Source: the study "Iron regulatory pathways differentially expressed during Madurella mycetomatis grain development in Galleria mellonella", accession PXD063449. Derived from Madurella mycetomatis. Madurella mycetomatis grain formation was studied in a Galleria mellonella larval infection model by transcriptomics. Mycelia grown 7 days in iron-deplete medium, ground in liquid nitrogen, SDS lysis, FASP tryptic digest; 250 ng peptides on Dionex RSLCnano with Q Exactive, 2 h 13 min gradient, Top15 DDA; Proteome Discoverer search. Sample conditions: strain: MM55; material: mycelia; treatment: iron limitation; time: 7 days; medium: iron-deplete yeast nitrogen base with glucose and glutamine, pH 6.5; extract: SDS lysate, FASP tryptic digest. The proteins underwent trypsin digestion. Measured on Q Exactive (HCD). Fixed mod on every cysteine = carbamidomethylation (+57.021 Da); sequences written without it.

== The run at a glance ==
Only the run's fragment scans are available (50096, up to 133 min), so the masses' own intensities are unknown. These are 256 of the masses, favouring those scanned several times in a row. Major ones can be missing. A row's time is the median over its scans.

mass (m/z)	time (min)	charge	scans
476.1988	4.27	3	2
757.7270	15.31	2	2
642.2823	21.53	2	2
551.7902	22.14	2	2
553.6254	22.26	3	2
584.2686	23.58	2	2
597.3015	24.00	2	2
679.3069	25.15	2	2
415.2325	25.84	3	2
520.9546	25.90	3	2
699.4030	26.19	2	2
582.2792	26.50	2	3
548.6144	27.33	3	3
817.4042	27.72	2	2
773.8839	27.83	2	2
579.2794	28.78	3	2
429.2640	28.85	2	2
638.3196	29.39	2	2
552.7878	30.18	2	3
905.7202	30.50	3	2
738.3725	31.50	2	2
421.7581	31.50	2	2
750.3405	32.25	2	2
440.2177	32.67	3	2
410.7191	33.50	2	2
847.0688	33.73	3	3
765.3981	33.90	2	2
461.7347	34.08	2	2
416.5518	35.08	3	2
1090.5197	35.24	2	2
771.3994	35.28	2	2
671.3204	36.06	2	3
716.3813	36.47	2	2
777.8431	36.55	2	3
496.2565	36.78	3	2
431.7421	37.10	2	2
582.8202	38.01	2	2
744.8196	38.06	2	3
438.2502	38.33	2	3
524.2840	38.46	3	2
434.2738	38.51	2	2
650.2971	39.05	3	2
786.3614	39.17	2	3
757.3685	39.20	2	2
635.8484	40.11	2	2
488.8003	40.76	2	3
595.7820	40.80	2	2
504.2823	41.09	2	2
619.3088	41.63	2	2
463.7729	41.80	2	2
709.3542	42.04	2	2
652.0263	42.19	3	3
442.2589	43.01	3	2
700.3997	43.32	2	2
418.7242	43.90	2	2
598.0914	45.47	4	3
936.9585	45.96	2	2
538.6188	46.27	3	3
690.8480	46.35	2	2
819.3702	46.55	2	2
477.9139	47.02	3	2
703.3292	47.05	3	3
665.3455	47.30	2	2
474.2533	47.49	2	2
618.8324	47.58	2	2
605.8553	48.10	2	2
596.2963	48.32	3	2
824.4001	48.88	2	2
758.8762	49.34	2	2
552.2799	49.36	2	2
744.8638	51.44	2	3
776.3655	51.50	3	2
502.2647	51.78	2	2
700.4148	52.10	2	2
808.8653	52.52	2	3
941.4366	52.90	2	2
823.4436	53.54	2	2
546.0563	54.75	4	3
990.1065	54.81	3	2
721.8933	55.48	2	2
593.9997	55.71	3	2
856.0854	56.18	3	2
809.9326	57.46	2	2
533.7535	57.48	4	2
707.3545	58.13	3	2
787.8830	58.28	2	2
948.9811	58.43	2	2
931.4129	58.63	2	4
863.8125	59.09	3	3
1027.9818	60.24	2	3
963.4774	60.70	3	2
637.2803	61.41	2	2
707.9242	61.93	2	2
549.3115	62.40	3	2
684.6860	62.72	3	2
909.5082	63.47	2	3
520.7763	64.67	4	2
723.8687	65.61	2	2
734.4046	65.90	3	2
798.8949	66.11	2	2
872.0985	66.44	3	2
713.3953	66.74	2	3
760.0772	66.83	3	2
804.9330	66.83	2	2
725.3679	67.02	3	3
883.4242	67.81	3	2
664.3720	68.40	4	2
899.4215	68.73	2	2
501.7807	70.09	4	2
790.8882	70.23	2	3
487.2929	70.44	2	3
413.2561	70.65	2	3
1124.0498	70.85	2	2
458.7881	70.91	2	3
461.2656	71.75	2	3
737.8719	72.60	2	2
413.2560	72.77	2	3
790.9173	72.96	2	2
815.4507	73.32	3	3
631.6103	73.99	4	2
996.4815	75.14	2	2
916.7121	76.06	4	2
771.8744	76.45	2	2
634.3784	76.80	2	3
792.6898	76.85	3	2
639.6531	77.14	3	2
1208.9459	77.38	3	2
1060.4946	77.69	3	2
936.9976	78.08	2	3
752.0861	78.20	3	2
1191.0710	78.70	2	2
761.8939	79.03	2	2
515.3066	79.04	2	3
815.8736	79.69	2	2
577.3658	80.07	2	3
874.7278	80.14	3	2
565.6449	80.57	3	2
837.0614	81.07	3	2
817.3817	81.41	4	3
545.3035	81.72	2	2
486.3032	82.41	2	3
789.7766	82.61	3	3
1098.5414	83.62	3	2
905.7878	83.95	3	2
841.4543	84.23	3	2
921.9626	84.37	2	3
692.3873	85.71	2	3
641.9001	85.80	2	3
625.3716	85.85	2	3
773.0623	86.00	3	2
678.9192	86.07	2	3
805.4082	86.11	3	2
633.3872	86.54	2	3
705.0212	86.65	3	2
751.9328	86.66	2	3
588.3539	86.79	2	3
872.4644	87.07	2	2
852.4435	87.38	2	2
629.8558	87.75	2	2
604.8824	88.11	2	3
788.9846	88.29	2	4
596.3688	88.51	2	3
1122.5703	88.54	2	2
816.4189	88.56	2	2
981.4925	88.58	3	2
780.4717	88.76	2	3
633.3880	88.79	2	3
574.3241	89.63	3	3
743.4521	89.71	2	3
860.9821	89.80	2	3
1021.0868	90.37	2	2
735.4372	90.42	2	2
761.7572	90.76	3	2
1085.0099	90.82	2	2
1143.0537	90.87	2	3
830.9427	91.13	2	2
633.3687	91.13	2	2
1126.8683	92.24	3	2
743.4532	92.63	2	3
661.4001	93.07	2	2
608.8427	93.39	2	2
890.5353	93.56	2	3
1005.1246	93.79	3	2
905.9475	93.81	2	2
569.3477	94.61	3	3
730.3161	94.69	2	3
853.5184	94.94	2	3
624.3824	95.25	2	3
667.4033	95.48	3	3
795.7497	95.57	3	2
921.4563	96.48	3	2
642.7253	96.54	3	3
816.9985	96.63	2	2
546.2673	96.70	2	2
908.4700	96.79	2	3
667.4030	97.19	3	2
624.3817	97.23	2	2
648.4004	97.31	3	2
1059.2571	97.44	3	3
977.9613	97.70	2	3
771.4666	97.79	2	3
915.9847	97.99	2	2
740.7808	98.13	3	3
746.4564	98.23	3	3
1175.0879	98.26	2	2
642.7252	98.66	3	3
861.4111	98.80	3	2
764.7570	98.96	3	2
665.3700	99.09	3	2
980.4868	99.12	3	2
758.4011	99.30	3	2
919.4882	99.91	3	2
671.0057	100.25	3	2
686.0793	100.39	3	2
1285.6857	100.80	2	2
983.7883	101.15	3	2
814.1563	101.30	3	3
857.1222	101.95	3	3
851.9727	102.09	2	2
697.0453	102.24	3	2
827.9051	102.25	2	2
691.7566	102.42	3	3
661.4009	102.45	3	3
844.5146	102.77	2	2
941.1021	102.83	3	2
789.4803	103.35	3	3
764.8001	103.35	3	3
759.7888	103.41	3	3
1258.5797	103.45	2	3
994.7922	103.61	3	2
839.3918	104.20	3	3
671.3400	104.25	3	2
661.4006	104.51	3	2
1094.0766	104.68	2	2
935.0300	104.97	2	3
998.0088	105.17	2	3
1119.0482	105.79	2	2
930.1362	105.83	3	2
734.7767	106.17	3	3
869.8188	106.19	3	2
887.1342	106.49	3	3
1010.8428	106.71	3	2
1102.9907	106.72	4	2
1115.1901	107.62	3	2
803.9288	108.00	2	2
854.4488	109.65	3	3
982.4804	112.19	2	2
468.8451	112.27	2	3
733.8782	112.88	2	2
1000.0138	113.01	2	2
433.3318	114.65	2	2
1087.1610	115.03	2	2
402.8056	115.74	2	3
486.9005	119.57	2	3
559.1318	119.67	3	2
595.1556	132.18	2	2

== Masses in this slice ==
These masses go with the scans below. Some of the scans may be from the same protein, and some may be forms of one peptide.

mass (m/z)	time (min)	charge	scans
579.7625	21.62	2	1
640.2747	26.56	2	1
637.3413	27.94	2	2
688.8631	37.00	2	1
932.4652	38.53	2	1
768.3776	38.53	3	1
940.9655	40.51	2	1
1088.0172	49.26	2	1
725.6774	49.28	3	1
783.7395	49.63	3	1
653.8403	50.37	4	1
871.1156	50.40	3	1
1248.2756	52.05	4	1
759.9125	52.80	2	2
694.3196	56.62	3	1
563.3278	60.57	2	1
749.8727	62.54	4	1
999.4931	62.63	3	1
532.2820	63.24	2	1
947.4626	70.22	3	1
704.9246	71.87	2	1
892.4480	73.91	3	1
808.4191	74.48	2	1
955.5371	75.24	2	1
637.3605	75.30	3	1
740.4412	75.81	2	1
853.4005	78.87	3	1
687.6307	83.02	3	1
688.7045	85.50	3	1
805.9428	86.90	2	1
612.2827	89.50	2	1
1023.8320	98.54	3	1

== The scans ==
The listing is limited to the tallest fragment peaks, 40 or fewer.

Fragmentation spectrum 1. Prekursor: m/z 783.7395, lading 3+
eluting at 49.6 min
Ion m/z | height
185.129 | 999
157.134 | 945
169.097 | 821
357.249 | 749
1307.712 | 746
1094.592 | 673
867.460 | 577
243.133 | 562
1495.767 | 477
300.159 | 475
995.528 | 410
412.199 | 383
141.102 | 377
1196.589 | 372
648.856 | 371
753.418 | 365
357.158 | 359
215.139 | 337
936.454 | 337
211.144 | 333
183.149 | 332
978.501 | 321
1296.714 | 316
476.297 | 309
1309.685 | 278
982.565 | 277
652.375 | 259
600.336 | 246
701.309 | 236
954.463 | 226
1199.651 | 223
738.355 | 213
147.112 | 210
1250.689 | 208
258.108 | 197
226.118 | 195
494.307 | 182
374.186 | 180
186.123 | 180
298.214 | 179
Marked peaks: y1 = 147.112 | y3 = 357.249 | y4 = 494.307 | y7 = 753.418 | y8 = 867.460 | y9 = 995.528 | y10 = 1094.592 | y12 = 1250.689 | y13 = 1307.712 | y15 = 1495.767 | b2 = 185.129 | b3 = 298.214 | b7 = 652.375 | y4-18 = 476.297 | y9-17 = 978.501 | a2 = 157.134 | internal AP-28 = 141.102 | internal AP = 169.097 | internal PI-28 = 183.149 | internal PI = 211.144 | internal LE-28 = 215.139 | internal GAP = 226.118 | internal LE = 243.133 | internal EGA = 258.108 | internal PAMG = 357.158
Possible peptides:
1) ALLEGAPAMGMGGVVQNTGTHPIK [99%]

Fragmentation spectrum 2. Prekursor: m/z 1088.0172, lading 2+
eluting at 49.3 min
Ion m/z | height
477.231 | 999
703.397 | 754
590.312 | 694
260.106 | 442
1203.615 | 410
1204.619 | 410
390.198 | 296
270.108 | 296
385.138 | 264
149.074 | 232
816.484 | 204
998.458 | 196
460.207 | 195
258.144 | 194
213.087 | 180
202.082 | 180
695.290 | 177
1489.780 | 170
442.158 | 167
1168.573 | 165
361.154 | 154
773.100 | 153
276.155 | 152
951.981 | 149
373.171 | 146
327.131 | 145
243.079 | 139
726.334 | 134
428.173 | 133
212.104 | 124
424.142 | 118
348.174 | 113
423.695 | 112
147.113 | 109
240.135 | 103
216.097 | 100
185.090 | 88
Marked peaks: y1 = 147.113 | y2 = 276.155 | y3 = 390.198 | y4 = 477.231 | y5 = 590.312 | y6 = 703.397 | y7 = 816.484 | y11 = 1203.615 | b2 = 260.106 | b3 = 361.154 | y2-18 = 258.144 | y3-17 = 373.171 | y4-17 = 460.207 | b2-17 = 243.079 | internal PD-28 = 185.090 | internal SN = 202.082 | internal GGP = 212.104 | internal PD = 213.087 | internal TGG = 216.097 | internal GPD = 270.108 | internal GGPD = 327.131 | y11 isotope = 1204.619
Possible peptides:
1) MQTGGPDGDLGSNEILLSNEK [99%]

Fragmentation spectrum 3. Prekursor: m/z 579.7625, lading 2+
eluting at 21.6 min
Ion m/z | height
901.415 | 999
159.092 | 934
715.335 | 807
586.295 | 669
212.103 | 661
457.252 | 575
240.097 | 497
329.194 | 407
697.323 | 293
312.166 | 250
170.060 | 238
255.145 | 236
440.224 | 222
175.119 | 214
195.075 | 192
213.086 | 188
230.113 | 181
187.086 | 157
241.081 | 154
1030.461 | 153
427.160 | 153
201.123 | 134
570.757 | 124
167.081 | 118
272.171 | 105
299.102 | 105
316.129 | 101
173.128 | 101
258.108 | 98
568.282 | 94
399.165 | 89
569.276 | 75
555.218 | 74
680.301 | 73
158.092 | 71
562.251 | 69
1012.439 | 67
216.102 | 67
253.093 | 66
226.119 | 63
Marked peaks: y1 = 175.119 | y2 = 272.171 | y3 = 329.194 | y4 = 457.252 | y5 = 586.295 | y6 = 715.335 | y7 = 901.415 | y8 = 1030.461 | b2 = 258.108 | y1-17 = 158.092 | y2-17 = 255.145 | y3-17 = 312.166 | y4-17 = 440.224 | y5-18 = 568.282 | y6-18 = 697.323 | y8-18 = 1012.439 | b2-18 = 240.097 | b2-17 = 241.081 | b3-17 = 427.160 | b4-18 = 555.218 | a2 = 230.113 | precursor-18^2 = 570.757 | internal EW = 316.129 | immonium W = 159.092
Possible peptides:
1) QEWEEQGPR [99%]

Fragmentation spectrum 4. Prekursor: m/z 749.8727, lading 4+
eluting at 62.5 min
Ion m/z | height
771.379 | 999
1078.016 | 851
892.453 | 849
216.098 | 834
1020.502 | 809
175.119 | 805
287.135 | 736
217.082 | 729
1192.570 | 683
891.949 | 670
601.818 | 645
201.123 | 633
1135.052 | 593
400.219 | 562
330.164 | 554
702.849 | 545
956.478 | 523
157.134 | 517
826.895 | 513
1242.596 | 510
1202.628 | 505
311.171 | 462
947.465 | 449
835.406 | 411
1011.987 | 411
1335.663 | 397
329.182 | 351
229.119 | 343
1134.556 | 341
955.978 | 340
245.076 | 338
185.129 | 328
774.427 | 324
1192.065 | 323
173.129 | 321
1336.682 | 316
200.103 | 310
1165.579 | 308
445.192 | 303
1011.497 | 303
Marked peaks: y1 = 175.119 | y6 = 774.427 | y9 = 1202.628 | y9^2 = 601.818 | y11^2 = 702.849 | y12^2 = 771.379 | y13^2 = 835.406 | y14^2 = 891.949 | y15^2 = 955.978 | y16^2 = 1020.502 | y17^2 = 1078.016 | y18^2 = 1134.556 | y19^2 = 1192.065 | y20^2 = 1242.596 | b2 = 201.123 | b3 = 329.182 | b4 = 400.219 | y13-17^2 = 826.895 | y15-17^2 = 947.465 | y16-18^2 = 1011.497 | y16-17^2 = 1011.987 | b3-18 = 311.171 | a2 = 173.129 | internal AI-28 = 157.134 | internal AI = 185.129 | internal QA = 200.103 | internal SQ = 216.098 | internal TD = 217.082 | internal DL = 229.119 | internal DE = 245.076 | internal SQA = 287.135 | internal ITD = 330.164 | internal TDLD = 445.192 | y14^2 isotope = 892.453 | y15^2 isotope = 956.478 | y18^2 isotope = 1135.052 | y19^2 isotope = 1192.570
Possible peptides:
1) LSQAITDLDEQLQHSDLWENETVRR [99%]

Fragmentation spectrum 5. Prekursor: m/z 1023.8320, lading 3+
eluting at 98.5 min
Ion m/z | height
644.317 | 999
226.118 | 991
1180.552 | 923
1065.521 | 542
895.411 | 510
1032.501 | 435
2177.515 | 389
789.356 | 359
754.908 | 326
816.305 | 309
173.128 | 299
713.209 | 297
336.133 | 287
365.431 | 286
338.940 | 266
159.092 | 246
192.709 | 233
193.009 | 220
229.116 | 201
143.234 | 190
Marked peaks: y5 = 644.317 | y7 = 895.411 | y9 = 1065.521 | y10 = 1180.552 | y17^2 = 1032.501 | y13-17^2 = 789.356 | a2 = 173.128 | internal PQ = 226.118 | immonium W = 159.092
Possible peptides:
1) TVPQYGCVVLEVQDWIDGINHPEWGR isolated at M+2 [60%]

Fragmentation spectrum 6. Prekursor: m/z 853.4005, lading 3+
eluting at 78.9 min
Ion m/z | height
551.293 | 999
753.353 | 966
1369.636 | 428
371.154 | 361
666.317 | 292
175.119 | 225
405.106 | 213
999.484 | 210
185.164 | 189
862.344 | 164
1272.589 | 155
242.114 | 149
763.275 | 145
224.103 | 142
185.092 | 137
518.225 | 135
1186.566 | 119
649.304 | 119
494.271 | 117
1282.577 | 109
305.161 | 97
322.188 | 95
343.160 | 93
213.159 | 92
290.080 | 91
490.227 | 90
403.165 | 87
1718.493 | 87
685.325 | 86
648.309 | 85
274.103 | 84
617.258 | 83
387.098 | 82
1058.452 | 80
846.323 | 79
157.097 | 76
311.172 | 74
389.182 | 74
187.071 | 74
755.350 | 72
Marked peaks: y1 = 175.119 | y2 = 322.188 | y4 = 494.271 | y5 = 551.293 | y6 = 666.317 | y7 = 753.353 | y9 = 999.484 | y12 = 1272.589 | y13 = 1369.636 | y13^2 = 685.325 | b2 = 213.159 | b5 = 617.258 | b7 = 862.344 | y2-17 = 305.161 | y6-18 = 648.309 | b9-18 = 1058.452 | a2 = 185.164 | internal PS-28 = 157.097 | internal PS = 185.092 | internal GE = 187.071 | internal PSG-18 = 224.103 | internal PSG = 242.114 | internal SGE = 274.103 | internal CE = 290.080 | internal PSGE = 371.154 | internal CED-18 = 387.098 | internal LCE = 403.165 | internal CED = 405.106 | internal PSGEF = 518.225
Possible peptides:
1) VLCEDMNITLPSGEFVSN(deam)GTAFR [99%]

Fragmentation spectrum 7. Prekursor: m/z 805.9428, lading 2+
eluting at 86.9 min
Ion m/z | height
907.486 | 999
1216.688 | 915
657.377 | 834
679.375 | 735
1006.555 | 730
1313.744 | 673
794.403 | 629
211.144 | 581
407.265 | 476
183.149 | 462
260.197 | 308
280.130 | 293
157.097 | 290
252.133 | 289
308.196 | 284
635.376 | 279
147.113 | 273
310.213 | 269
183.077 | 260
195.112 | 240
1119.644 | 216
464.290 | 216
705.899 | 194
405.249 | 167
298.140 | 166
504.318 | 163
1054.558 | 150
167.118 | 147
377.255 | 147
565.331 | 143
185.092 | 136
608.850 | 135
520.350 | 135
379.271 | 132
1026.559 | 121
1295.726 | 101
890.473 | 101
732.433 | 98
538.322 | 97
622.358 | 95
Marked peaks: y1 = 147.113 | y2 = 260.197 | y3 = 407.265 | y4 = 464.290 | y5 = 565.331 | y6 = 622.358 | y7 = 679.375 | y8 = 794.403 | y9 = 907.486 | y10 = 1006.555 | y11 = 1119.644 | y12 = 1216.688 | y12^2 = 608.850 | y13 = 1313.744 | y13^2 = 657.377 | y14^2 = 705.899 | b3 = 298.140 | y13-18 = 1295.726 | b2-18 = 183.077 | b3-18 = 280.130 | internal SP-28 = 157.097 | internal PP-28 = 167.118 | internal PI-28 = 183.149 | internal SP = 185.092 | internal PP = 195.112 | internal PI = 211.144 | internal PPI = 308.196 | internal PIV = 310.213 | internal PPPI = 405.249 | internal PPPIV = 504.318 | internal PPIVL = 520.350 | internal PIVLD = 538.322 | internal PPIVLD = 635.376
Possible peptides:
1) (ac)-ASPPPIVLDGGTGFLK [99%]

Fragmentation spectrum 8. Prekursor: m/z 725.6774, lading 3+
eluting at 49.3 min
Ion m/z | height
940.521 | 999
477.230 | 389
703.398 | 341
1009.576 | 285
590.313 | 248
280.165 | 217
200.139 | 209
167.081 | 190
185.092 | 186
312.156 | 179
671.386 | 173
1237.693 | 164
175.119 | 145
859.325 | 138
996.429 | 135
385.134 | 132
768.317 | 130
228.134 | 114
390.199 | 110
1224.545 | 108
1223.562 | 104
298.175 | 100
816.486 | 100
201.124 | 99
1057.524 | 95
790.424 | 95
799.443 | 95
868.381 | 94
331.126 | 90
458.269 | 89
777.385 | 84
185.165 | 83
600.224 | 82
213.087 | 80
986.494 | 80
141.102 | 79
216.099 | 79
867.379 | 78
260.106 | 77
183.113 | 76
Same neutral mass as scan 2, at another charge and at about the same time. Shared peaks include scan 2's b2, y3, y4, y5, y6 and y7.
Marked peaks: y3 = 390.199 | y4 = 477.230 | y5 = 590.313 | y6 = 703.398 | y7 = 816.486 | b2 = 260.106 | b9 = 859.325 | internal TGG = 216.099 | internal SNE = 331.126 | internal PDGD = 385.134
Possible peptides:
1) MQTGGPDGDLGSNEILLSNEK [90%]
Likely also present: NINLEVSDDEFR/2 at m/z 725.84, with y1 = 175.119 | b2 = 228.134 | y6 = 768.317 | y7 = 867.379 | y8 = 996.429 | y10 = 1223.562

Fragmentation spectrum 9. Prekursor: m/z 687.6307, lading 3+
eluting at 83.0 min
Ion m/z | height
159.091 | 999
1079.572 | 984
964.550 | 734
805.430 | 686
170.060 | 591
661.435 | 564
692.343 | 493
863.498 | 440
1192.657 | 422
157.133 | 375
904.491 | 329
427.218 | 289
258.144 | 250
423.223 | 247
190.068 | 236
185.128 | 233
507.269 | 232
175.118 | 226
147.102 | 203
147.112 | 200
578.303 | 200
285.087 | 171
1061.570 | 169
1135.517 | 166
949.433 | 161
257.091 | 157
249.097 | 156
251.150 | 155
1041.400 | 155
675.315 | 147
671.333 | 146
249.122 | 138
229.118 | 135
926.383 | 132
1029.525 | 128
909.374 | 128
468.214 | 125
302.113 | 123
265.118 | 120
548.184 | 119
Marked peaks: y1 = 147.112 | y3 = 423.223 | y5 = 671.333 | y7 = 949.433 | y8 = 1135.517 | b2 = 302.113 | b4 = 548.184 | b7 = 926.383 | y2-18 = 258.144 | b7-17 = 909.374 | immonium W = 159.091
Possible peptides:
1) WDDMQHLWDYTFFEK [99%]

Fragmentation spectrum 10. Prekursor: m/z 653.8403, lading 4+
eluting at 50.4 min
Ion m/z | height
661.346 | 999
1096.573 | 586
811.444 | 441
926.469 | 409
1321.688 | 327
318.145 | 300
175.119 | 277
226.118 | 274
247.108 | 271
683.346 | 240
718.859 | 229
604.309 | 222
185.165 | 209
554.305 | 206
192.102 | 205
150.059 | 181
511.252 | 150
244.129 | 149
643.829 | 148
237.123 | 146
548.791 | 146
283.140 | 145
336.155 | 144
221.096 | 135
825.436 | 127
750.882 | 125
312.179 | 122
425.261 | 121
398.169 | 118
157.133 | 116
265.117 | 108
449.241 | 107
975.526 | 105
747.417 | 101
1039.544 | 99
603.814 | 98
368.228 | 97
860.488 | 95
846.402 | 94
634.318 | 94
Marked peaks: y1 = 175.119 | y2 = 312.179 | y3 = 425.261 | y4 = 554.305 | y5 = 683.346 | y6 = 811.444 | y7 = 926.469 | y8 = 1039.544 | y9 = 1096.573 | y9^2 = 548.791 | y11 = 1321.688 | y11^2 = 661.346 | y12^2 = 718.859 | b2 = 265.117 | b3 = 336.155 | b4 = 449.241 | y10-18^2 = 603.814 | y10-17^2 = 604.309 | b2-18 = 247.108 | b3-18 = 318.145 | b9-18 = 846.402 | a2 = 237.123 | internal PQ = 226.118 | internal DK = 244.129 | internal PQG = 283.140 | internal DPQG = 398.169 | internal PQGID = 511.252
Possible peptides:
1) YTAIVDGSGVLVDPQGIDKEELHR isolated at M+1 [99%]

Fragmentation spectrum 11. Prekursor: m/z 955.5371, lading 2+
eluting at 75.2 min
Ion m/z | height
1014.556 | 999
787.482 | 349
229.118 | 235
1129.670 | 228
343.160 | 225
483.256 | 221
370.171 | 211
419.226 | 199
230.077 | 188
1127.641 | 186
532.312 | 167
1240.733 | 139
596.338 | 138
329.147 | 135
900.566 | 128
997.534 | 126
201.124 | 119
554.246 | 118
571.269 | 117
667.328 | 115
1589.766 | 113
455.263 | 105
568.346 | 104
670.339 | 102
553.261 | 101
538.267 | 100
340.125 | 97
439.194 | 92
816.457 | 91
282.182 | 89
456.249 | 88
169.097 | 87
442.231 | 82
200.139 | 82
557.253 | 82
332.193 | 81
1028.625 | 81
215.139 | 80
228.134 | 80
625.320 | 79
Marked peaks: y3 = 332.193 | y4 = 419.226 | y5 = 532.312 | y8 = 816.457 | y10 = 1014.556 | y11 = 1127.641 | y12 = 1240.733 | b2 = 229.118 | b5 = 557.253 | b6 = 670.339 | y2-18 = 200.139 | y10-17 = 997.534 | a2 = 201.124 | internal NI = 228.134 | internal DN = 230.077 | internal VDN = 329.147 | internal DNI = 343.160 | internal PTGN = 370.171 | internal VDNI = 442.231 | internal PTGNI = 483.256 | internal PTGNIL = 596.338
Possible peptides:
1) VEVDNILIPTGNILSNAK [99%]

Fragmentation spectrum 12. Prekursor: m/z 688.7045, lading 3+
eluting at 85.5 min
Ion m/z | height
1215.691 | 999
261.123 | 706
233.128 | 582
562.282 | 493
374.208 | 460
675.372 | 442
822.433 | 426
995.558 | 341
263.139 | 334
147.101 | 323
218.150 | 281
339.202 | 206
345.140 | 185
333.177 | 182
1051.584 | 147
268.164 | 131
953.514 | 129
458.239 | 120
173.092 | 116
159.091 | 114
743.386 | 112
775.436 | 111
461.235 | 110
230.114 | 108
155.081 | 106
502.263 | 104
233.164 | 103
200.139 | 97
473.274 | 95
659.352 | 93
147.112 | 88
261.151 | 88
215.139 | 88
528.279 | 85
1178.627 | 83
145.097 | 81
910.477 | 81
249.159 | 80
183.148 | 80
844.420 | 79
Marked peaks: y1 = 147.112 | y2 = 218.150 | y3 = 333.177 | y4 = 461.235 | y5 = 562.282 | y6 = 675.372 | y7 = 822.433 | b2 = 173.092 | y2-18 = 200.139 | b2-18 = 155.081 | b3-18 = 268.164 | b5-18 = 528.279 | a2 = 145.097 | internal TQD = 345.140 | internal IPY = 374.208 | internal PYIV = 473.274
Possible peptides:
1) ATIPYIVEGANLFLTQDAK [90%]

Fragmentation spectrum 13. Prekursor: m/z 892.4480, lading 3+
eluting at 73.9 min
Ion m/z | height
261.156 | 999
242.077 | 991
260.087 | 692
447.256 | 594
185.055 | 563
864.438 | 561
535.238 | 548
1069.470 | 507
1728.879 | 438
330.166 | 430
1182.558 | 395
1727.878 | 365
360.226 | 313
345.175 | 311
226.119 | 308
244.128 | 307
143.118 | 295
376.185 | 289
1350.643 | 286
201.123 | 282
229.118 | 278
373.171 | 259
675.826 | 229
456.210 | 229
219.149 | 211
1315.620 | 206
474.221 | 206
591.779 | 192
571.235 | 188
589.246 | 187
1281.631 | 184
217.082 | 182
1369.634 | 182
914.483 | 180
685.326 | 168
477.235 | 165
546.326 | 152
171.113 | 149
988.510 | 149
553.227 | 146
Marked peaks: y2 = 261.156 | y3 = 360.226 | y4 = 447.256 | y5 = 546.326 | y16 = 1727.878 | y16^2 = 864.438 | b3 = 260.087 | b4 = 373.171 | b5 = 474.221 | b6 = 589.246 | y2-17 = 244.128 | b2-18 = 185.055 | b3-18 = 242.077 | b5-18 = 456.210 | b6-18 = 571.235 | a4 = 345.175 | internal GL-28 = 143.118 | internal GL = 171.113 | internal SI = 201.123 | internal TD = 217.082 | internal DI = 229.118 | internal LTD = 330.166 | internal DIF = 376.185 | internal TDIF = 477.235 | y16 isotope = 1728.879
Possible peptides:
1) DSGLTDIFVPCGGRPESIDLVSVNK [90%]

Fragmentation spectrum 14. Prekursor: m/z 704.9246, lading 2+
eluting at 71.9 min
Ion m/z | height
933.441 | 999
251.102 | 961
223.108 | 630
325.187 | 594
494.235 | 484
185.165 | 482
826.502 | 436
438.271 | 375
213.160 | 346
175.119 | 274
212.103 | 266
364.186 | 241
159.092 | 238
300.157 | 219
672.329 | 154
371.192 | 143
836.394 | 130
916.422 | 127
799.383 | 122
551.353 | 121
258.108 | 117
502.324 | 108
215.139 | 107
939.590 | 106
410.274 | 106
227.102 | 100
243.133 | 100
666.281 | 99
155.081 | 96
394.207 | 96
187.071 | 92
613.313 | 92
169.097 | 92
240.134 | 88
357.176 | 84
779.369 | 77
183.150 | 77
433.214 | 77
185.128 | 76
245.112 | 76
Marked peaks: y4 = 502.324 | y7 = 826.502 | y8 = 939.590 | b2 = 213.160 | a2 = 185.165
Possible peptides:
1) VLADALPNLLIEK [65%]

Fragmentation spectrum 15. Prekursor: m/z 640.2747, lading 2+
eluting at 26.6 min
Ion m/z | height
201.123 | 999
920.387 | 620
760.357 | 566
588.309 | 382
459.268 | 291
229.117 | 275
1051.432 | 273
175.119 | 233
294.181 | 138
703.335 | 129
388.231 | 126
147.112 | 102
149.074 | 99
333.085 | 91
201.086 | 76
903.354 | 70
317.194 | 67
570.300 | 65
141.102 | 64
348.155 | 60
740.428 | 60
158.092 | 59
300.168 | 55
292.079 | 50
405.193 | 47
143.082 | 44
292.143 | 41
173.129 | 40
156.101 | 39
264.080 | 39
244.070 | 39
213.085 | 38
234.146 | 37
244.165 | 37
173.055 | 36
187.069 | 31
Marked peaks: y1 = 175.119 | y3 = 317.194 | y4 = 388.231 | y5 = 459.268 | y6 = 588.309 | y7 = 703.335 | y8 = 760.357 | y9 = 920.387 | y10 = 1051.432 | b2 = 229.117 | y1-17 = 158.092 | y3-17 = 300.168 | y6-18 = 570.300 | y9-17 = 903.354 | a2 = 201.123 | internal AA = 143.082 | internal GD = 173.055 | internal EA = 201.086 | internal MC = 292.079 | internal CGD = 333.085
Possible peptides:
1) DIMCGDEAAAAR [99%]

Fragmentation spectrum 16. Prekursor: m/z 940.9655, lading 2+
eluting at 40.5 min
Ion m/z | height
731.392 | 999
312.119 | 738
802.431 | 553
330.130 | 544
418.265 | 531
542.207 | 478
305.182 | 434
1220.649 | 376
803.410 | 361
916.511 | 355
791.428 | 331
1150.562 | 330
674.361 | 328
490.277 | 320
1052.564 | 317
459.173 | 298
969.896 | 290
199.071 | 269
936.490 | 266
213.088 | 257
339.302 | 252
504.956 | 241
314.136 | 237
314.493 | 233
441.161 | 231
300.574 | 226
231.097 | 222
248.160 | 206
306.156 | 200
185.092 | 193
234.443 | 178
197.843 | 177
Marked peaks: y2 = 248.160 | y3 = 305.182 | y4 = 418.265 | y7 = 731.392 | y8 = 802.431 | y10 = 1052.564 | y12 = 1220.649 | b3 = 330.130 | b4 = 459.173 | b3-18 = 312.119 | b4-18 = 441.161 | b5-18 = 542.207 | internal PS = 185.092 | internal TE-18 = 213.088 | internal TE = 231.097 | internal PAH = 306.156 | internal PSE = 314.136 | internal PAHLA = 490.277
Possible peptides:
1) (ac)-ADTETTPAHLAPSELGTK [99%]

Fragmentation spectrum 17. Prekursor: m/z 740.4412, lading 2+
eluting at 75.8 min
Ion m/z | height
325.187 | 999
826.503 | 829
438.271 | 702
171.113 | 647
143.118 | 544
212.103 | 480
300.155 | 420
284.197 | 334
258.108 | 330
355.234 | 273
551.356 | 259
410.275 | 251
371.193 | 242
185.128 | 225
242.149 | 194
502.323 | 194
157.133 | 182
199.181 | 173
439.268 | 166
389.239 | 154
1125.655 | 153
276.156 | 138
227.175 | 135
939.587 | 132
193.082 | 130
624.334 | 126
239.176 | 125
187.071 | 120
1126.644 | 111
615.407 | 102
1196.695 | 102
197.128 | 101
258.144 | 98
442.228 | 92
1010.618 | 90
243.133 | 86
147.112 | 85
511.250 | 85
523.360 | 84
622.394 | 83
Marked peaks: y1 = 147.112 | y2 = 276.156 | y3 = 389.239 | y4 = 502.323 | y5 = 615.407 | y7 = 826.503 | y8 = 939.587 | y9 = 1010.618 | y10 = 1125.655 | y11 = 1196.695 | b2 = 171.113 | b3 = 284.197 | b4 = 355.234 | y2-18 = 258.144 | a2 = 143.118 | internal ADA = 258.108 | internal LAD = 300.155 | internal LPN = 325.187 | internal LADA = 371.193 | internal LPNL = 438.271 | internal PNLLI = 551.356
Possible peptides:
1) AVLADALPNLLIEK [99%]

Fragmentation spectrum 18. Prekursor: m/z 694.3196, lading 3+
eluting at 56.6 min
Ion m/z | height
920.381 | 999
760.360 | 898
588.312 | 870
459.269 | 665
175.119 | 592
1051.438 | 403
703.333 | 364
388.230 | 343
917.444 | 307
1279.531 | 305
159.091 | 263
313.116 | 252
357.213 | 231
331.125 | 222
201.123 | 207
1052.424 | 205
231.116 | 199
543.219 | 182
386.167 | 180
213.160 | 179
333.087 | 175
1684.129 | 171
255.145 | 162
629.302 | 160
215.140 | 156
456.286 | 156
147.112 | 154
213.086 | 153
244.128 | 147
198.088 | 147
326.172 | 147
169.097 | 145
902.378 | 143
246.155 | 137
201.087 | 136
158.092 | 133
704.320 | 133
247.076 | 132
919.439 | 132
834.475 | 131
Compared with scan 15, the neutral mass is about 801.40 Da heavier. The peaks in common include scan 15's y1, y4, y5, y6, y7, y8, y9 and y10.
Marked peaks: y1 = 175.119 | y2 = 246.155 | y4 = 388.230 | y5 = 459.269 | y6 = 588.312 | y7 = 703.333 | y8 = 760.360 | y9 = 920.381 | y10 = 1051.438 | y12 = 1279.531 | y13^2 = 704.320 | b4 = 331.125 | b9 = 917.444 | y1-17 = 158.092 | y9-18 = 902.378 | b3-18 = 198.088 | b4-18 = 313.116 | b6-18 = 543.219 | internal EA = 201.087 | internal VI = 213.160 | internal MV = 231.116 | internal KD = 244.128 | internal DM = 247.076 | internal CGD = 333.087 | internal IKD = 357.213
Possible peptides:
1) GGTDMVIKDIMCGDEAAAAR [99%]

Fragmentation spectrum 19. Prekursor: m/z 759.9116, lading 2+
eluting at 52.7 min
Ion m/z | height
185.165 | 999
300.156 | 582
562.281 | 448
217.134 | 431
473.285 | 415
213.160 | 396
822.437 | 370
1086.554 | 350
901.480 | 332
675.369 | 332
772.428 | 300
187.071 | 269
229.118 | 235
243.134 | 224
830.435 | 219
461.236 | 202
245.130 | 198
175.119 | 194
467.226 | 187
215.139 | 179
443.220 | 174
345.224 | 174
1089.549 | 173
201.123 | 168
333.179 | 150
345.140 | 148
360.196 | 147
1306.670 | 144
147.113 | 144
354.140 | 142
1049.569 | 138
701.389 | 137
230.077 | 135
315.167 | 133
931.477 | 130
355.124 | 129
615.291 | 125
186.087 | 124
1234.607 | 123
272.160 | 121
Relative to scan 12, the neutral mass is about 545.28 Da lighter. Shared peaks include that scan's y1, y3, y4, y5, y6 and y7.
Marked peaks: y1 = 147.113 | y3 = 333.179 | y4 = 461.236 | y5 = 562.281 | y6 = 675.369 | y7 = 822.437 | y9 = 1049.569 | y12 = 1306.670 | b2 = 213.160 | y2-17 = 201.123 | y3-18 = 315.167 | a2 = 185.165 | internal TQD = 345.140
Possible peptides:
1) IVEGANLFLTQDAK [99%]

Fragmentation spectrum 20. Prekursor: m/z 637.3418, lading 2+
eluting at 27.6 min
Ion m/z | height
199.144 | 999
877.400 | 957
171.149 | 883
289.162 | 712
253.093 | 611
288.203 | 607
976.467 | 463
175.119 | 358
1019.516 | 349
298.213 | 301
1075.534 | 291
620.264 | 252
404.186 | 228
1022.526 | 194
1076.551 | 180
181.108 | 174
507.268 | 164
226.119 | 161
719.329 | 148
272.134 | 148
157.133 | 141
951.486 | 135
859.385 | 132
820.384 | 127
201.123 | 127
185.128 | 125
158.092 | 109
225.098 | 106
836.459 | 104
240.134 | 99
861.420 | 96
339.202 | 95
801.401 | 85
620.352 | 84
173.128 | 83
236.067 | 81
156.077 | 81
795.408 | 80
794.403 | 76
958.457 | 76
Marked peaks: y1 = 175.119 | y7 = 820.384 | y9 = 976.467 | y10 = 1075.534 | b2 = 199.144 | b3 = 298.213 | y1-17 = 158.092 | y2-18 = 272.134 | y9-18 = 958.457 | a2 = 171.149
Possible peptides:
1) VVVGVITNSDDR [65%]
2) VVVVGITNSDDR [5%]

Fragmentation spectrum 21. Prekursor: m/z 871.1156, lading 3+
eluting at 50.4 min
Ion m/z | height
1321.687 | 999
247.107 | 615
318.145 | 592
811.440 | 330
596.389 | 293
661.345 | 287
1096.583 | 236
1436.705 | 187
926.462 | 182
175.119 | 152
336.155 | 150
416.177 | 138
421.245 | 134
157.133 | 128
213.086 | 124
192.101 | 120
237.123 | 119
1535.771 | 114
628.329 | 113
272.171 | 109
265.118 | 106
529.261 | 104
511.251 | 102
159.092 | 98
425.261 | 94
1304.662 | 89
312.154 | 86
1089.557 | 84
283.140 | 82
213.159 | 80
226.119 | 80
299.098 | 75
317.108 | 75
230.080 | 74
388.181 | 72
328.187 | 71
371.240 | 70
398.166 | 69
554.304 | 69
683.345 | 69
Marked peaks: y1 = 175.119 | y3 = 425.261 | y4 = 554.304 | y5 = 683.345 | y6 = 811.440 | y7 = 926.462 | y9 = 1096.583 | y11 = 1321.687 | y11^2 = 661.345 | y12 = 1436.705 | y13 = 1535.771 | b2 = 265.118 | b3 = 336.155 | y11-17 = 1304.662 | b2-18 = 247.107 | b3-18 = 318.145 | a2 = 237.123 | internal DP = 213.086 | internal IV = 213.159 | internal PQ = 226.119 | internal PQG = 283.140 | internal VDP = 312.154 | internal DGSG = 317.108 | internal IVD = 328.187 | internal DPQG = 398.166 | internal PQGID = 511.251
Possible peptides:
1) YTAIVDGSGVLVDPQGIDKEELHR [99%]

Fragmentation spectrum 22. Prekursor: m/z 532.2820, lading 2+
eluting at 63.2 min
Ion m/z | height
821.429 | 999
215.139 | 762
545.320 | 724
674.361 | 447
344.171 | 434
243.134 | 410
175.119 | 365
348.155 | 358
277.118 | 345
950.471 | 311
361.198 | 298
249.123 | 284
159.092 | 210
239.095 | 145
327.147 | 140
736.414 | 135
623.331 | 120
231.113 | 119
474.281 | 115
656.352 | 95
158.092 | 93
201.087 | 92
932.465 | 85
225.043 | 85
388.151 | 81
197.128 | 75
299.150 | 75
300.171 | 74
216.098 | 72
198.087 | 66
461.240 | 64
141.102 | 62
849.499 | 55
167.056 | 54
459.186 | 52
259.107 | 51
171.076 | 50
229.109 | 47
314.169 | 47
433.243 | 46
Marked peaks: y1 = 175.119 | y2 = 361.198 | y3 = 474.281 | y4 = 545.320 | y5 = 674.361 | y6 = 821.429 | y7 = 950.471 | b2 = 243.134 | y1-17 = 158.092 | y2-17 = 344.171 | y5-18 = 656.352 | y7-18 = 932.465 | a2 = 215.139 | internal EA = 201.087 | internal EF-28 = 249.123 | internal EF-18 = 259.107 | internal EF = 277.118 | internal IW = 300.171 | internal EAI = 314.169 | internal FEA = 348.155 | internal FEAI = 461.240 | immonium W = 159.092
Possible peptides:
1) LEFEAIWR [99%]

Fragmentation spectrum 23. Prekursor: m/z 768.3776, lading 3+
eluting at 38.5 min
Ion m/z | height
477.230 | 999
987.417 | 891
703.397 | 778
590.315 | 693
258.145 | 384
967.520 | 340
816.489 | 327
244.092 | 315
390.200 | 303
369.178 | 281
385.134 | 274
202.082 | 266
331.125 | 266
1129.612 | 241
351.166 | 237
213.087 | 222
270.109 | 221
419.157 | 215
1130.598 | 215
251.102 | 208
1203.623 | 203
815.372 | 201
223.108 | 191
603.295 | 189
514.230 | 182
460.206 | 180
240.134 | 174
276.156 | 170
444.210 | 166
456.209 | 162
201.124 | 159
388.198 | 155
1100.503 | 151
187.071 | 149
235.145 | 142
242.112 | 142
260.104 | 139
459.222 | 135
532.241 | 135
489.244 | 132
Against scan 2, this peptide measures about 128.09 Da heavier. Shared peaks include that scan's y2, y3, y4, y5, y6, y7 and y11. Shifted by that mass: scan 2's b2 to 388.198 (b3 here), b3 to 489.244 (b4 here).
Marked peaks: y2 = 276.156 | y3 = 390.200 | y4 = 477.230 | y5 = 590.315 | y6 = 703.397 | y7 = 816.489 | y11 = 1203.623 | b3 = 388.198 | b4 = 489.244 | b6 = 603.295 | b8 = 815.372 | b10 = 987.417 | b11 = 1100.503 | y2-18 = 258.145 | y4-18 = 459.222 | y4-17 = 460.206 | internal LS = 201.124 | internal SN = 202.082 | internal PD = 213.087 | internal NE = 244.092 | internal MQ = 260.104 | internal GPD = 270.109 | internal SNE = 331.125 | internal PDGD = 385.134 | internal SNEI = 444.210
Possible peptides:
1) KMQTGGPDGDLGSNEILLSNEK [99%]

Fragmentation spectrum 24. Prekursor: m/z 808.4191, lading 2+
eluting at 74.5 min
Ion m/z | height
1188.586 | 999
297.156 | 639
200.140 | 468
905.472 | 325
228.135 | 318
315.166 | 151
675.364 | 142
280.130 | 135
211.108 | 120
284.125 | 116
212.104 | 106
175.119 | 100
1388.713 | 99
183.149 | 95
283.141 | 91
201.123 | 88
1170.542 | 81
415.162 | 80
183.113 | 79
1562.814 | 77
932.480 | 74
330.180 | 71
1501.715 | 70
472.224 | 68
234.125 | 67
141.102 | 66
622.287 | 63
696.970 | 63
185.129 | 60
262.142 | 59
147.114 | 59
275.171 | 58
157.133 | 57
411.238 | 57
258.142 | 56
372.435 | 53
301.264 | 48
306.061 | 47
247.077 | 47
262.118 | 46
Marked peaks: y1 = 175.119 | y6 = 675.364 | y8 = 905.472 | y11 = 1188.586 | y13 = 1388.713 | b2 = 228.135 | b3 = 315.166 | b2-17 = 211.108 | b3-18 = 297.156 | a2 = 200.140 | internal IS-18 = 183.113 | internal IS = 201.123 | internal DM = 247.077 | internal PAD = 284.125 | internal PADM = 415.162
Possible peptides:
1) NISIPADMVGCIIGR [90%]

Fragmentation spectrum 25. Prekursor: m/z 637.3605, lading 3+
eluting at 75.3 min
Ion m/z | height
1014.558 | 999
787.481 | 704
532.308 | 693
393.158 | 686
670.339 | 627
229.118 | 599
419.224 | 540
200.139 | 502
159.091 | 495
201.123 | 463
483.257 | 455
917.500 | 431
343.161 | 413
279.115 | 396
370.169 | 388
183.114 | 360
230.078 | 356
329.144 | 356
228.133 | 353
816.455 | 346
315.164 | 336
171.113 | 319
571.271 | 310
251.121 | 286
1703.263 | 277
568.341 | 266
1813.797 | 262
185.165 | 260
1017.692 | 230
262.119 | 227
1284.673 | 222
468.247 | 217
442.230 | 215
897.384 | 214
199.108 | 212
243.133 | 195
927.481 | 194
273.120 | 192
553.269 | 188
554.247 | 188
The same neutral mass as scan 11, in a different charge state and at about the same time. Recurring here: scan 11's b2, b6, y4, y5, y8 and y10.
Marked peaks: y4 = 419.224 | y5 = 532.308 | y8 = 816.455 | y9 = 917.500 | y10 = 1014.558 | b2 = 229.118 | b6 = 670.339 | y2-18 = 200.139 | y3-17 = 315.164 | a2 = 201.123 | internal TGN = 273.120 | internal VDN = 329.144 | internal DNI = 343.161 | internal PTGN = 370.169 | internal VDNI = 442.230 | internal PTGNI = 483.257
Possible peptides:
1) VEVDNILIPTGNILSNAK [90%]

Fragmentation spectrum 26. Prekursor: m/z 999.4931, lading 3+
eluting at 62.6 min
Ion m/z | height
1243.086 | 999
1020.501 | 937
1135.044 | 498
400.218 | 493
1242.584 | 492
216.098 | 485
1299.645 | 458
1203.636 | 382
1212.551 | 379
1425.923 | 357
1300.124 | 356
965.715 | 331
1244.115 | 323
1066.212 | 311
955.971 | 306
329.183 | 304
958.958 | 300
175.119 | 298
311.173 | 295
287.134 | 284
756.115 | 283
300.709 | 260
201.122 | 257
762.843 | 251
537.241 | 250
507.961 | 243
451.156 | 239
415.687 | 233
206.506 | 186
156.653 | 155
Same neutral mass as scan 4, in a different charge state and at about the same time. Recurring here: scan 4's b2, b3, b4, y1, y15^2, y16^2 and y20^2.
Marked peaks: y1 = 175.119 | y15^2 = 955.971 | y16^2 = 1020.501 | y20^2 = 1242.584 | b2 = 201.122 | b3 = 329.183 | b4 = 400.218 | y10-18 = 1299.645 | b3-18 = 311.173 | internal SQA = 287.134 | y20^2 isotope = 1243.086
Possible peptides:
1) LSQAITDLDEQLQHSDLWENETVRR [90%]

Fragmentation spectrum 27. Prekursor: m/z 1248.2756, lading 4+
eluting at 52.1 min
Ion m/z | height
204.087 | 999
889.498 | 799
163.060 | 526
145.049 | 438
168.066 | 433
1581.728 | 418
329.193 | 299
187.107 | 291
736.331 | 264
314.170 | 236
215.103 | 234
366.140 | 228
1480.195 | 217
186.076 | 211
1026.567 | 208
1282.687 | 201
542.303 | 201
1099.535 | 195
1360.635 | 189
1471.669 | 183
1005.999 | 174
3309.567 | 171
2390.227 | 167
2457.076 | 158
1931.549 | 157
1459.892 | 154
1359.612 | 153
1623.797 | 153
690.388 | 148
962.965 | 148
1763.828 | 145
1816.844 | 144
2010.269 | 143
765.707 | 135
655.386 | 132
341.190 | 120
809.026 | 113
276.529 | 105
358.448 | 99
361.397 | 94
Marked peaks: y3 = 329.193 | y6 = 542.303 | y7 = 655.386 | y9 = 889.498 | y10 = 1026.567 | y12 = 1282.687 | y18^2 = 1005.999 | b2 = 215.103 | b3 = 314.170 | b22-18 = 2457.076 | a2 = 187.107 | ox HexNAc-2H2O = 168.066 | ox HexNAc-H2O = 186.076 | ox HexNAc = 204.087 | ox HexHexNAc = 366.140 | Y0^2 = 1480.195 | Y1^2 = 1581.728
Possible peptides:
1) DVVMGFDNASYYSIDQQHPHLGGVPGR carrying about 2029 Da of N-glycan of unsettled composition, taking the precursor as the M+2 isotope peak [90%]

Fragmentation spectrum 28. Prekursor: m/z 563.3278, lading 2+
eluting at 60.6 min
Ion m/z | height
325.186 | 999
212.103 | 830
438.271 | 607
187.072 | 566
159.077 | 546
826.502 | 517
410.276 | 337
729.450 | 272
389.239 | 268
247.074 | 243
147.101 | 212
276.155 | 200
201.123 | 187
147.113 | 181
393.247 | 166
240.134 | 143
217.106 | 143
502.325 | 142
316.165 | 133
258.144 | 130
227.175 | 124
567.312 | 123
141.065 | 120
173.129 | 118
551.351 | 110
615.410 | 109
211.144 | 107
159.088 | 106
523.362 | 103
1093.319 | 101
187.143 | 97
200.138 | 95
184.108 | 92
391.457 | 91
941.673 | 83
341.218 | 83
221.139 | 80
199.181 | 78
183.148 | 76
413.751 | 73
Against scan 17, this peptide measures about 354.23 Da lighter. Shared peaks include that scan's y1, y2, y3, y4, y5 and y7.
Marked peaks: y1 = 147.113 | y2 = 276.155 | y3 = 389.239 | y4 = 502.325 | y5 = 615.410 | y6 = 729.450 | y7 = 826.502 | y7^2 = 413.751 | b2 = 187.072 | y2-18 = 258.144 | a2 = 159.077 | internal LPN = 325.186 | internal NLL = 341.218 | internal LPNL = 438.271 | internal PNLLI = 551.351
Possible peptides:
1) DALPNLLIEK [99%]

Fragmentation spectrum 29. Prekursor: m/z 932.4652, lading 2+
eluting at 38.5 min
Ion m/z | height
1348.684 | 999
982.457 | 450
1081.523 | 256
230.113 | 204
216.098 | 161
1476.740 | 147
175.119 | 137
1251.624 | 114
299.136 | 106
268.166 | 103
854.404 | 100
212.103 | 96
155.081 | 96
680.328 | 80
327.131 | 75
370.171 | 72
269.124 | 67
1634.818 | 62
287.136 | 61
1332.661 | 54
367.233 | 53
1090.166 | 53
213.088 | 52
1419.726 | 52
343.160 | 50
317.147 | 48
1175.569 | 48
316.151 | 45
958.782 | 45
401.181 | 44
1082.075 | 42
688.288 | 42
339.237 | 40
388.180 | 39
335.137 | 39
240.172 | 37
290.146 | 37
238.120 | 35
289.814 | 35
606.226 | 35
Marked peaks: y1 = 175.119 | y2 = 290.146 | y5 = 680.328 | y7 = 854.404 | y9 = 982.457 | y10 = 1081.523 | y12 = 1251.624 | y13 = 1348.684 | y14 = 1419.726 | y15 = 1476.740 | y17 = 1634.818 | b2 = 230.113 | b3 = 317.147 | b4 = 388.180 | y3-17 = 401.181 | b2-18 = 212.103 | b2-17 = 213.088 | b3-18 = 299.136 | b4-18 = 370.171 | internal PG = 155.081 | internal QS = 216.098 | internal PGL = 268.166 | internal QSA-18 = 269.124 | internal QSA = 287.136 | internal VQD = 343.160 | internal PGLV = 367.233
Possible peptides:
1) TQSAGAPGLVGASSYVQDR [99%]

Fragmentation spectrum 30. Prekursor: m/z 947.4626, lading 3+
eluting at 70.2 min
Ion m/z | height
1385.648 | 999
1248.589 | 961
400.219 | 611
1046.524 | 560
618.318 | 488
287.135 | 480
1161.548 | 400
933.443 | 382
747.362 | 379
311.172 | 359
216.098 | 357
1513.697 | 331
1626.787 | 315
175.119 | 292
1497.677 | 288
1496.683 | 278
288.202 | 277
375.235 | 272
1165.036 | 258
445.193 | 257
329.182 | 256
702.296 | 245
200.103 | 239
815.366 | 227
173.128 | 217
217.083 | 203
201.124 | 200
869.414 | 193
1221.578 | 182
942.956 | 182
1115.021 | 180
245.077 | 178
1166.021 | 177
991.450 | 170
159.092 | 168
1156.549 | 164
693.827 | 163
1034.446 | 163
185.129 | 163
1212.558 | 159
Against scan 26, this peptide measures about 156.09 Da lighter. Recurring here: scan 26's b2, b3, b4 and y1.
Marked peaks: y1 = 175.119 | y3 = 375.235 | y5 = 618.318 | y6 = 747.362 | y7 = 933.443 | y8 = 1046.524 | y9 = 1161.548 | y10 = 1248.589 | y11 = 1385.648 | y12 = 1513.697 | y13 = 1626.787 | b2 = 201.124 | b3 = 329.182 | b4 = 400.219 | y12-17 = 1496.683 | y14-17^2 = 869.414 | y16-17^2 = 991.450 | y20-17^2 = 1212.558 | b3-18 = 311.172 | a2 = 173.128 | internal AI = 185.129 | internal QA = 200.103 | internal SQ = 216.098 | internal TD = 217.083 | internal DE = 245.077 | internal SQA = 287.135 | internal TDLD = 445.193 | immonium W = 159.092 | y12-17 isotope = 1497.677
Possible peptides:
1) LSQAITDLDEQLQHSDLWENETVR [99%]

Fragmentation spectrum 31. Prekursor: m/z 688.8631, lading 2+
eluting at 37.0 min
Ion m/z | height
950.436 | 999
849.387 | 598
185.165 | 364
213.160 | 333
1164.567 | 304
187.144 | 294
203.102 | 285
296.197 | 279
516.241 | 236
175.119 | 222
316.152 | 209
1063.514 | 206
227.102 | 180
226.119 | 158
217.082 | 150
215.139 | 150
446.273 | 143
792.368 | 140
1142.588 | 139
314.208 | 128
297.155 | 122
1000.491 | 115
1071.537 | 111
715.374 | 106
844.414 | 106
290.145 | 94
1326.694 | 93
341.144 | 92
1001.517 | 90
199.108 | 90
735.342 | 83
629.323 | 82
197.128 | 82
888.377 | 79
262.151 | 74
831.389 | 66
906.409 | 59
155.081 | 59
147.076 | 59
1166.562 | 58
Marked peaks: y1 = 175.119 | y2 = 262.151 | y4 = 446.273 | y6 = 735.342 | y7 = 792.368 | y8 = 849.387 | y9 = 950.436 | y10 = 1063.514 | y11 = 1164.567 | b2 = 213.160 | b3 = 314.208 | b3-18 = 296.197 | a2 = 185.165 | internal LT-28 = 187.144 | internal LT-18 = 197.128 | internal LT = 215.139
Possible peptides:
1) VLTITGGCEAISR [99%]

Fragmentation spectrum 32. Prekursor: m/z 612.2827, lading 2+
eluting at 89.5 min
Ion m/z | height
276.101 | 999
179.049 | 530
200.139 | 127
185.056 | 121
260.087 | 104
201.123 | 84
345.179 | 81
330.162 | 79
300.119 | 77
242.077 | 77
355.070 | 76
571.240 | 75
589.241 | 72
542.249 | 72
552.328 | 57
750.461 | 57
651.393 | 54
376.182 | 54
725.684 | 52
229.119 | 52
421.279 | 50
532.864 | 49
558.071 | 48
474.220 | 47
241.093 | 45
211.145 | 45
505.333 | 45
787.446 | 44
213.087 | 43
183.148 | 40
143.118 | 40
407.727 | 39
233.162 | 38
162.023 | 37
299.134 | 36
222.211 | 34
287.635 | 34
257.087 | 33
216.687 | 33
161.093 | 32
Against scan 13, this peptide measures about 1451.77 Da lighter. The peaks in common include scan 13's b3, b5 and b6. Shifted by that mass: scan 13's y16 to 276.101 (y2 here).
Marked peaks: y1 = 179.049 | y2 = 276.101 | b3 = 260.087 | b5 = 474.220 | b6 = 589.241 | b2-18 = 185.056 | b3-18 = 242.077 | b6-18 = 571.240 | internal DI-28 = 201.123 | internal DI = 229.119
Possible peptides:
1) DSGLTDIFVPC [99%]

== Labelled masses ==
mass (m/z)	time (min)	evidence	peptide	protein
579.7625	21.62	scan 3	QEWEEQGPR	Actin-related protein 2 (A0A175VXM9)
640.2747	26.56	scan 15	DIMCGDEAAAAR	Actin-related protein 2 (A0A175VXM9)
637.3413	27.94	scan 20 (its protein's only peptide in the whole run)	VVVGVITNSDDR (uncertain)	Haloacid dehalogenase-like hydrolase domain-containing protein 3 (A0A175VYQ7), if the peptide is right (rests on one peptide)
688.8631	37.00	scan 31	VLTITGGCEAISR	RNA-binding protein rnc1 (A0A175VY58)
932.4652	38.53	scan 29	TQSAGAPGLVGASSYVQDR	RNA-binding protein rnc1 (A0A175VY58)
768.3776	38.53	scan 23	KMQTGGPDGDLGSNEILLSNEK	NAD-specific glutamate dehydrogenase (A0A175VPX0)
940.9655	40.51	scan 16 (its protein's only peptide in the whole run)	(ac)-ADTETTPAHLAPSELGTK	EFM4 (rests on one peptide)
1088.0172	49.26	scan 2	MQTGGPDGDLGSNEILLSNEK	NAD-specific glutamate dehydrogenase (A0A175VPX0)
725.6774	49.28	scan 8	MQTGGPDGDLGSNEILLSNEK	NAD-specific glutamate dehydrogenase (A0A175VPX0)
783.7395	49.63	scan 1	ALLEGAPAMGMGGVVQNTGTHPIK	RNA-binding protein rnc1 (A0A175VY58)
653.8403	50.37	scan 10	YTAIVDGSGVLVDPQGIDKEELHR isolated at M+1	NAD-specific glutamate dehydrogenase (A0A175VPX0)
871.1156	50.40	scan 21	YTAIVDGSGVLVDPQGIDKEELHR	NAD-specific glutamate dehydrogenase (A0A175VPX0)
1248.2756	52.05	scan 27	DVVMGFDNASYYSIDQQHPHLGGVPGR plus an N-glycan near 2029 Da; its composition is open, taking the precursor as the M+2 isotope peak	Aldose 1-epimerase (A0A175WH06)
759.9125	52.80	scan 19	IVEGANLFLTQDAK	NAD-specific glutamate dehydrogenase (A0A175VPX0)
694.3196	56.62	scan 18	GGTDMVIKDIMCGDEAAAAR	Actin-related protein 2 (A0A175VXM9)
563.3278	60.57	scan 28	DALPNLLIEK	NAD-specific glutamate dehydrogenase (A0A175VPX0)
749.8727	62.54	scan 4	LSQAITDLDEQLQHSDLWENETVRR	NAD-specific glutamate dehydrogenase (A0A175VPX0)
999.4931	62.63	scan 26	LSQAITDLDEQLQHSDLWENETVRR	NAD-specific glutamate dehydrogenase (A0A175VPX0)
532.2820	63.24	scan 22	LEFEAIWR	NAD-specific glutamate dehydrogenase (A0A175VPX0)
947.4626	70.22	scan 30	LSQAITDLDEQLQHSDLWENETVR	NAD-specific glutamate dehydrogenase (A0A175VPX0)
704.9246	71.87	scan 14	VLADALPNLLIEK (uncertain)	NAD-specific glutamate dehydrogenase (A0A175VPX0), if the peptide is right
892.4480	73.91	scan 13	DSGLTDIFVPCGGRPESIDLVSVNK	NAD-specific glutamate dehydrogenase (A0A175VPX0)
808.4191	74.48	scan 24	NISIPADMVGCIIGR	RNA-binding protein rnc1 (A0A175VY58)
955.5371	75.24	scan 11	VEVDNILIPTGNILSNAK	Aldose 1-epimerase (A0A175WH06)
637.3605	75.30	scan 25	VEVDNILIPTGNILSNAK	Aldose 1-epimerase (A0A175WH06)
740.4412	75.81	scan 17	AVLADALPNLLIEK	NAD-specific glutamate dehydrogenase (A0A175VPX0)
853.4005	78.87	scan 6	VLCEDMNITLPSGEFVSN(deam)GTAFR	NAD-specific glutamate dehydrogenase (A0A175VPX0)
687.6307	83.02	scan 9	WDDMQHLWDYTFFEK	Actin-related protein 2 (A0A175VXM9)
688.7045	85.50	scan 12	ATIPYIVEGANLFLTQDAK	NAD-specific glutamate dehydrogenase (A0A175VPX0)
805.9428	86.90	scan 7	(ac)-ASPPPIVLDGGTGFLK	Actin-related protein 2 (A0A175VXM9)
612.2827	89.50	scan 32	DSGLTDIFVPC	NAD-specific glutamate dehydrogenase (A0A175VPX0)
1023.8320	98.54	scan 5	TVPQYGCVVLEVQDWIDGINHPEWGR isolated at M+2 (uncertain)	Aldose 1-epimerase (A0A175WH06), if the peptide is right

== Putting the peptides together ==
- Scans 1, 24, 29 and 31: 4 peptides of RNA-binding protein rnc1 (MMYC01_207902, A0A175VY58). These scans cover residues 96-108, 116-139, 223-241 and 293-307 of its 374 residues.
- Scans 2, 4, 6, 8, 10, 12, 13, 17, 19, 21, 22, 23, 26, 28, 30 and 32: 13 peptides of NAD-specific glutamate dehydrogenase (MMYC01_210667, A0A175VPX0). These scans cover residues 768-813, 836-858, 865-889, 896-914, 986-993 and 1009-1047 of its 1100 residues. Scan 14 may belong here too.
- Scans 3, 7, 9, 15 and 18: 5 peptides of Actin-related protein 2 (MMYC01_207413, A0A175VXM9). These scans cover residues 2-17, 45-64, 81-95 and 374-382 of its 390 residues.
- Scans 11, 25 and 27: 2 peptides of Aldose 1-epimerase (MMYC01_200755, A0A175WH06). These scans cover residues 66-92 and 230-247 of its 508 residues. Scan 5 may belong here too.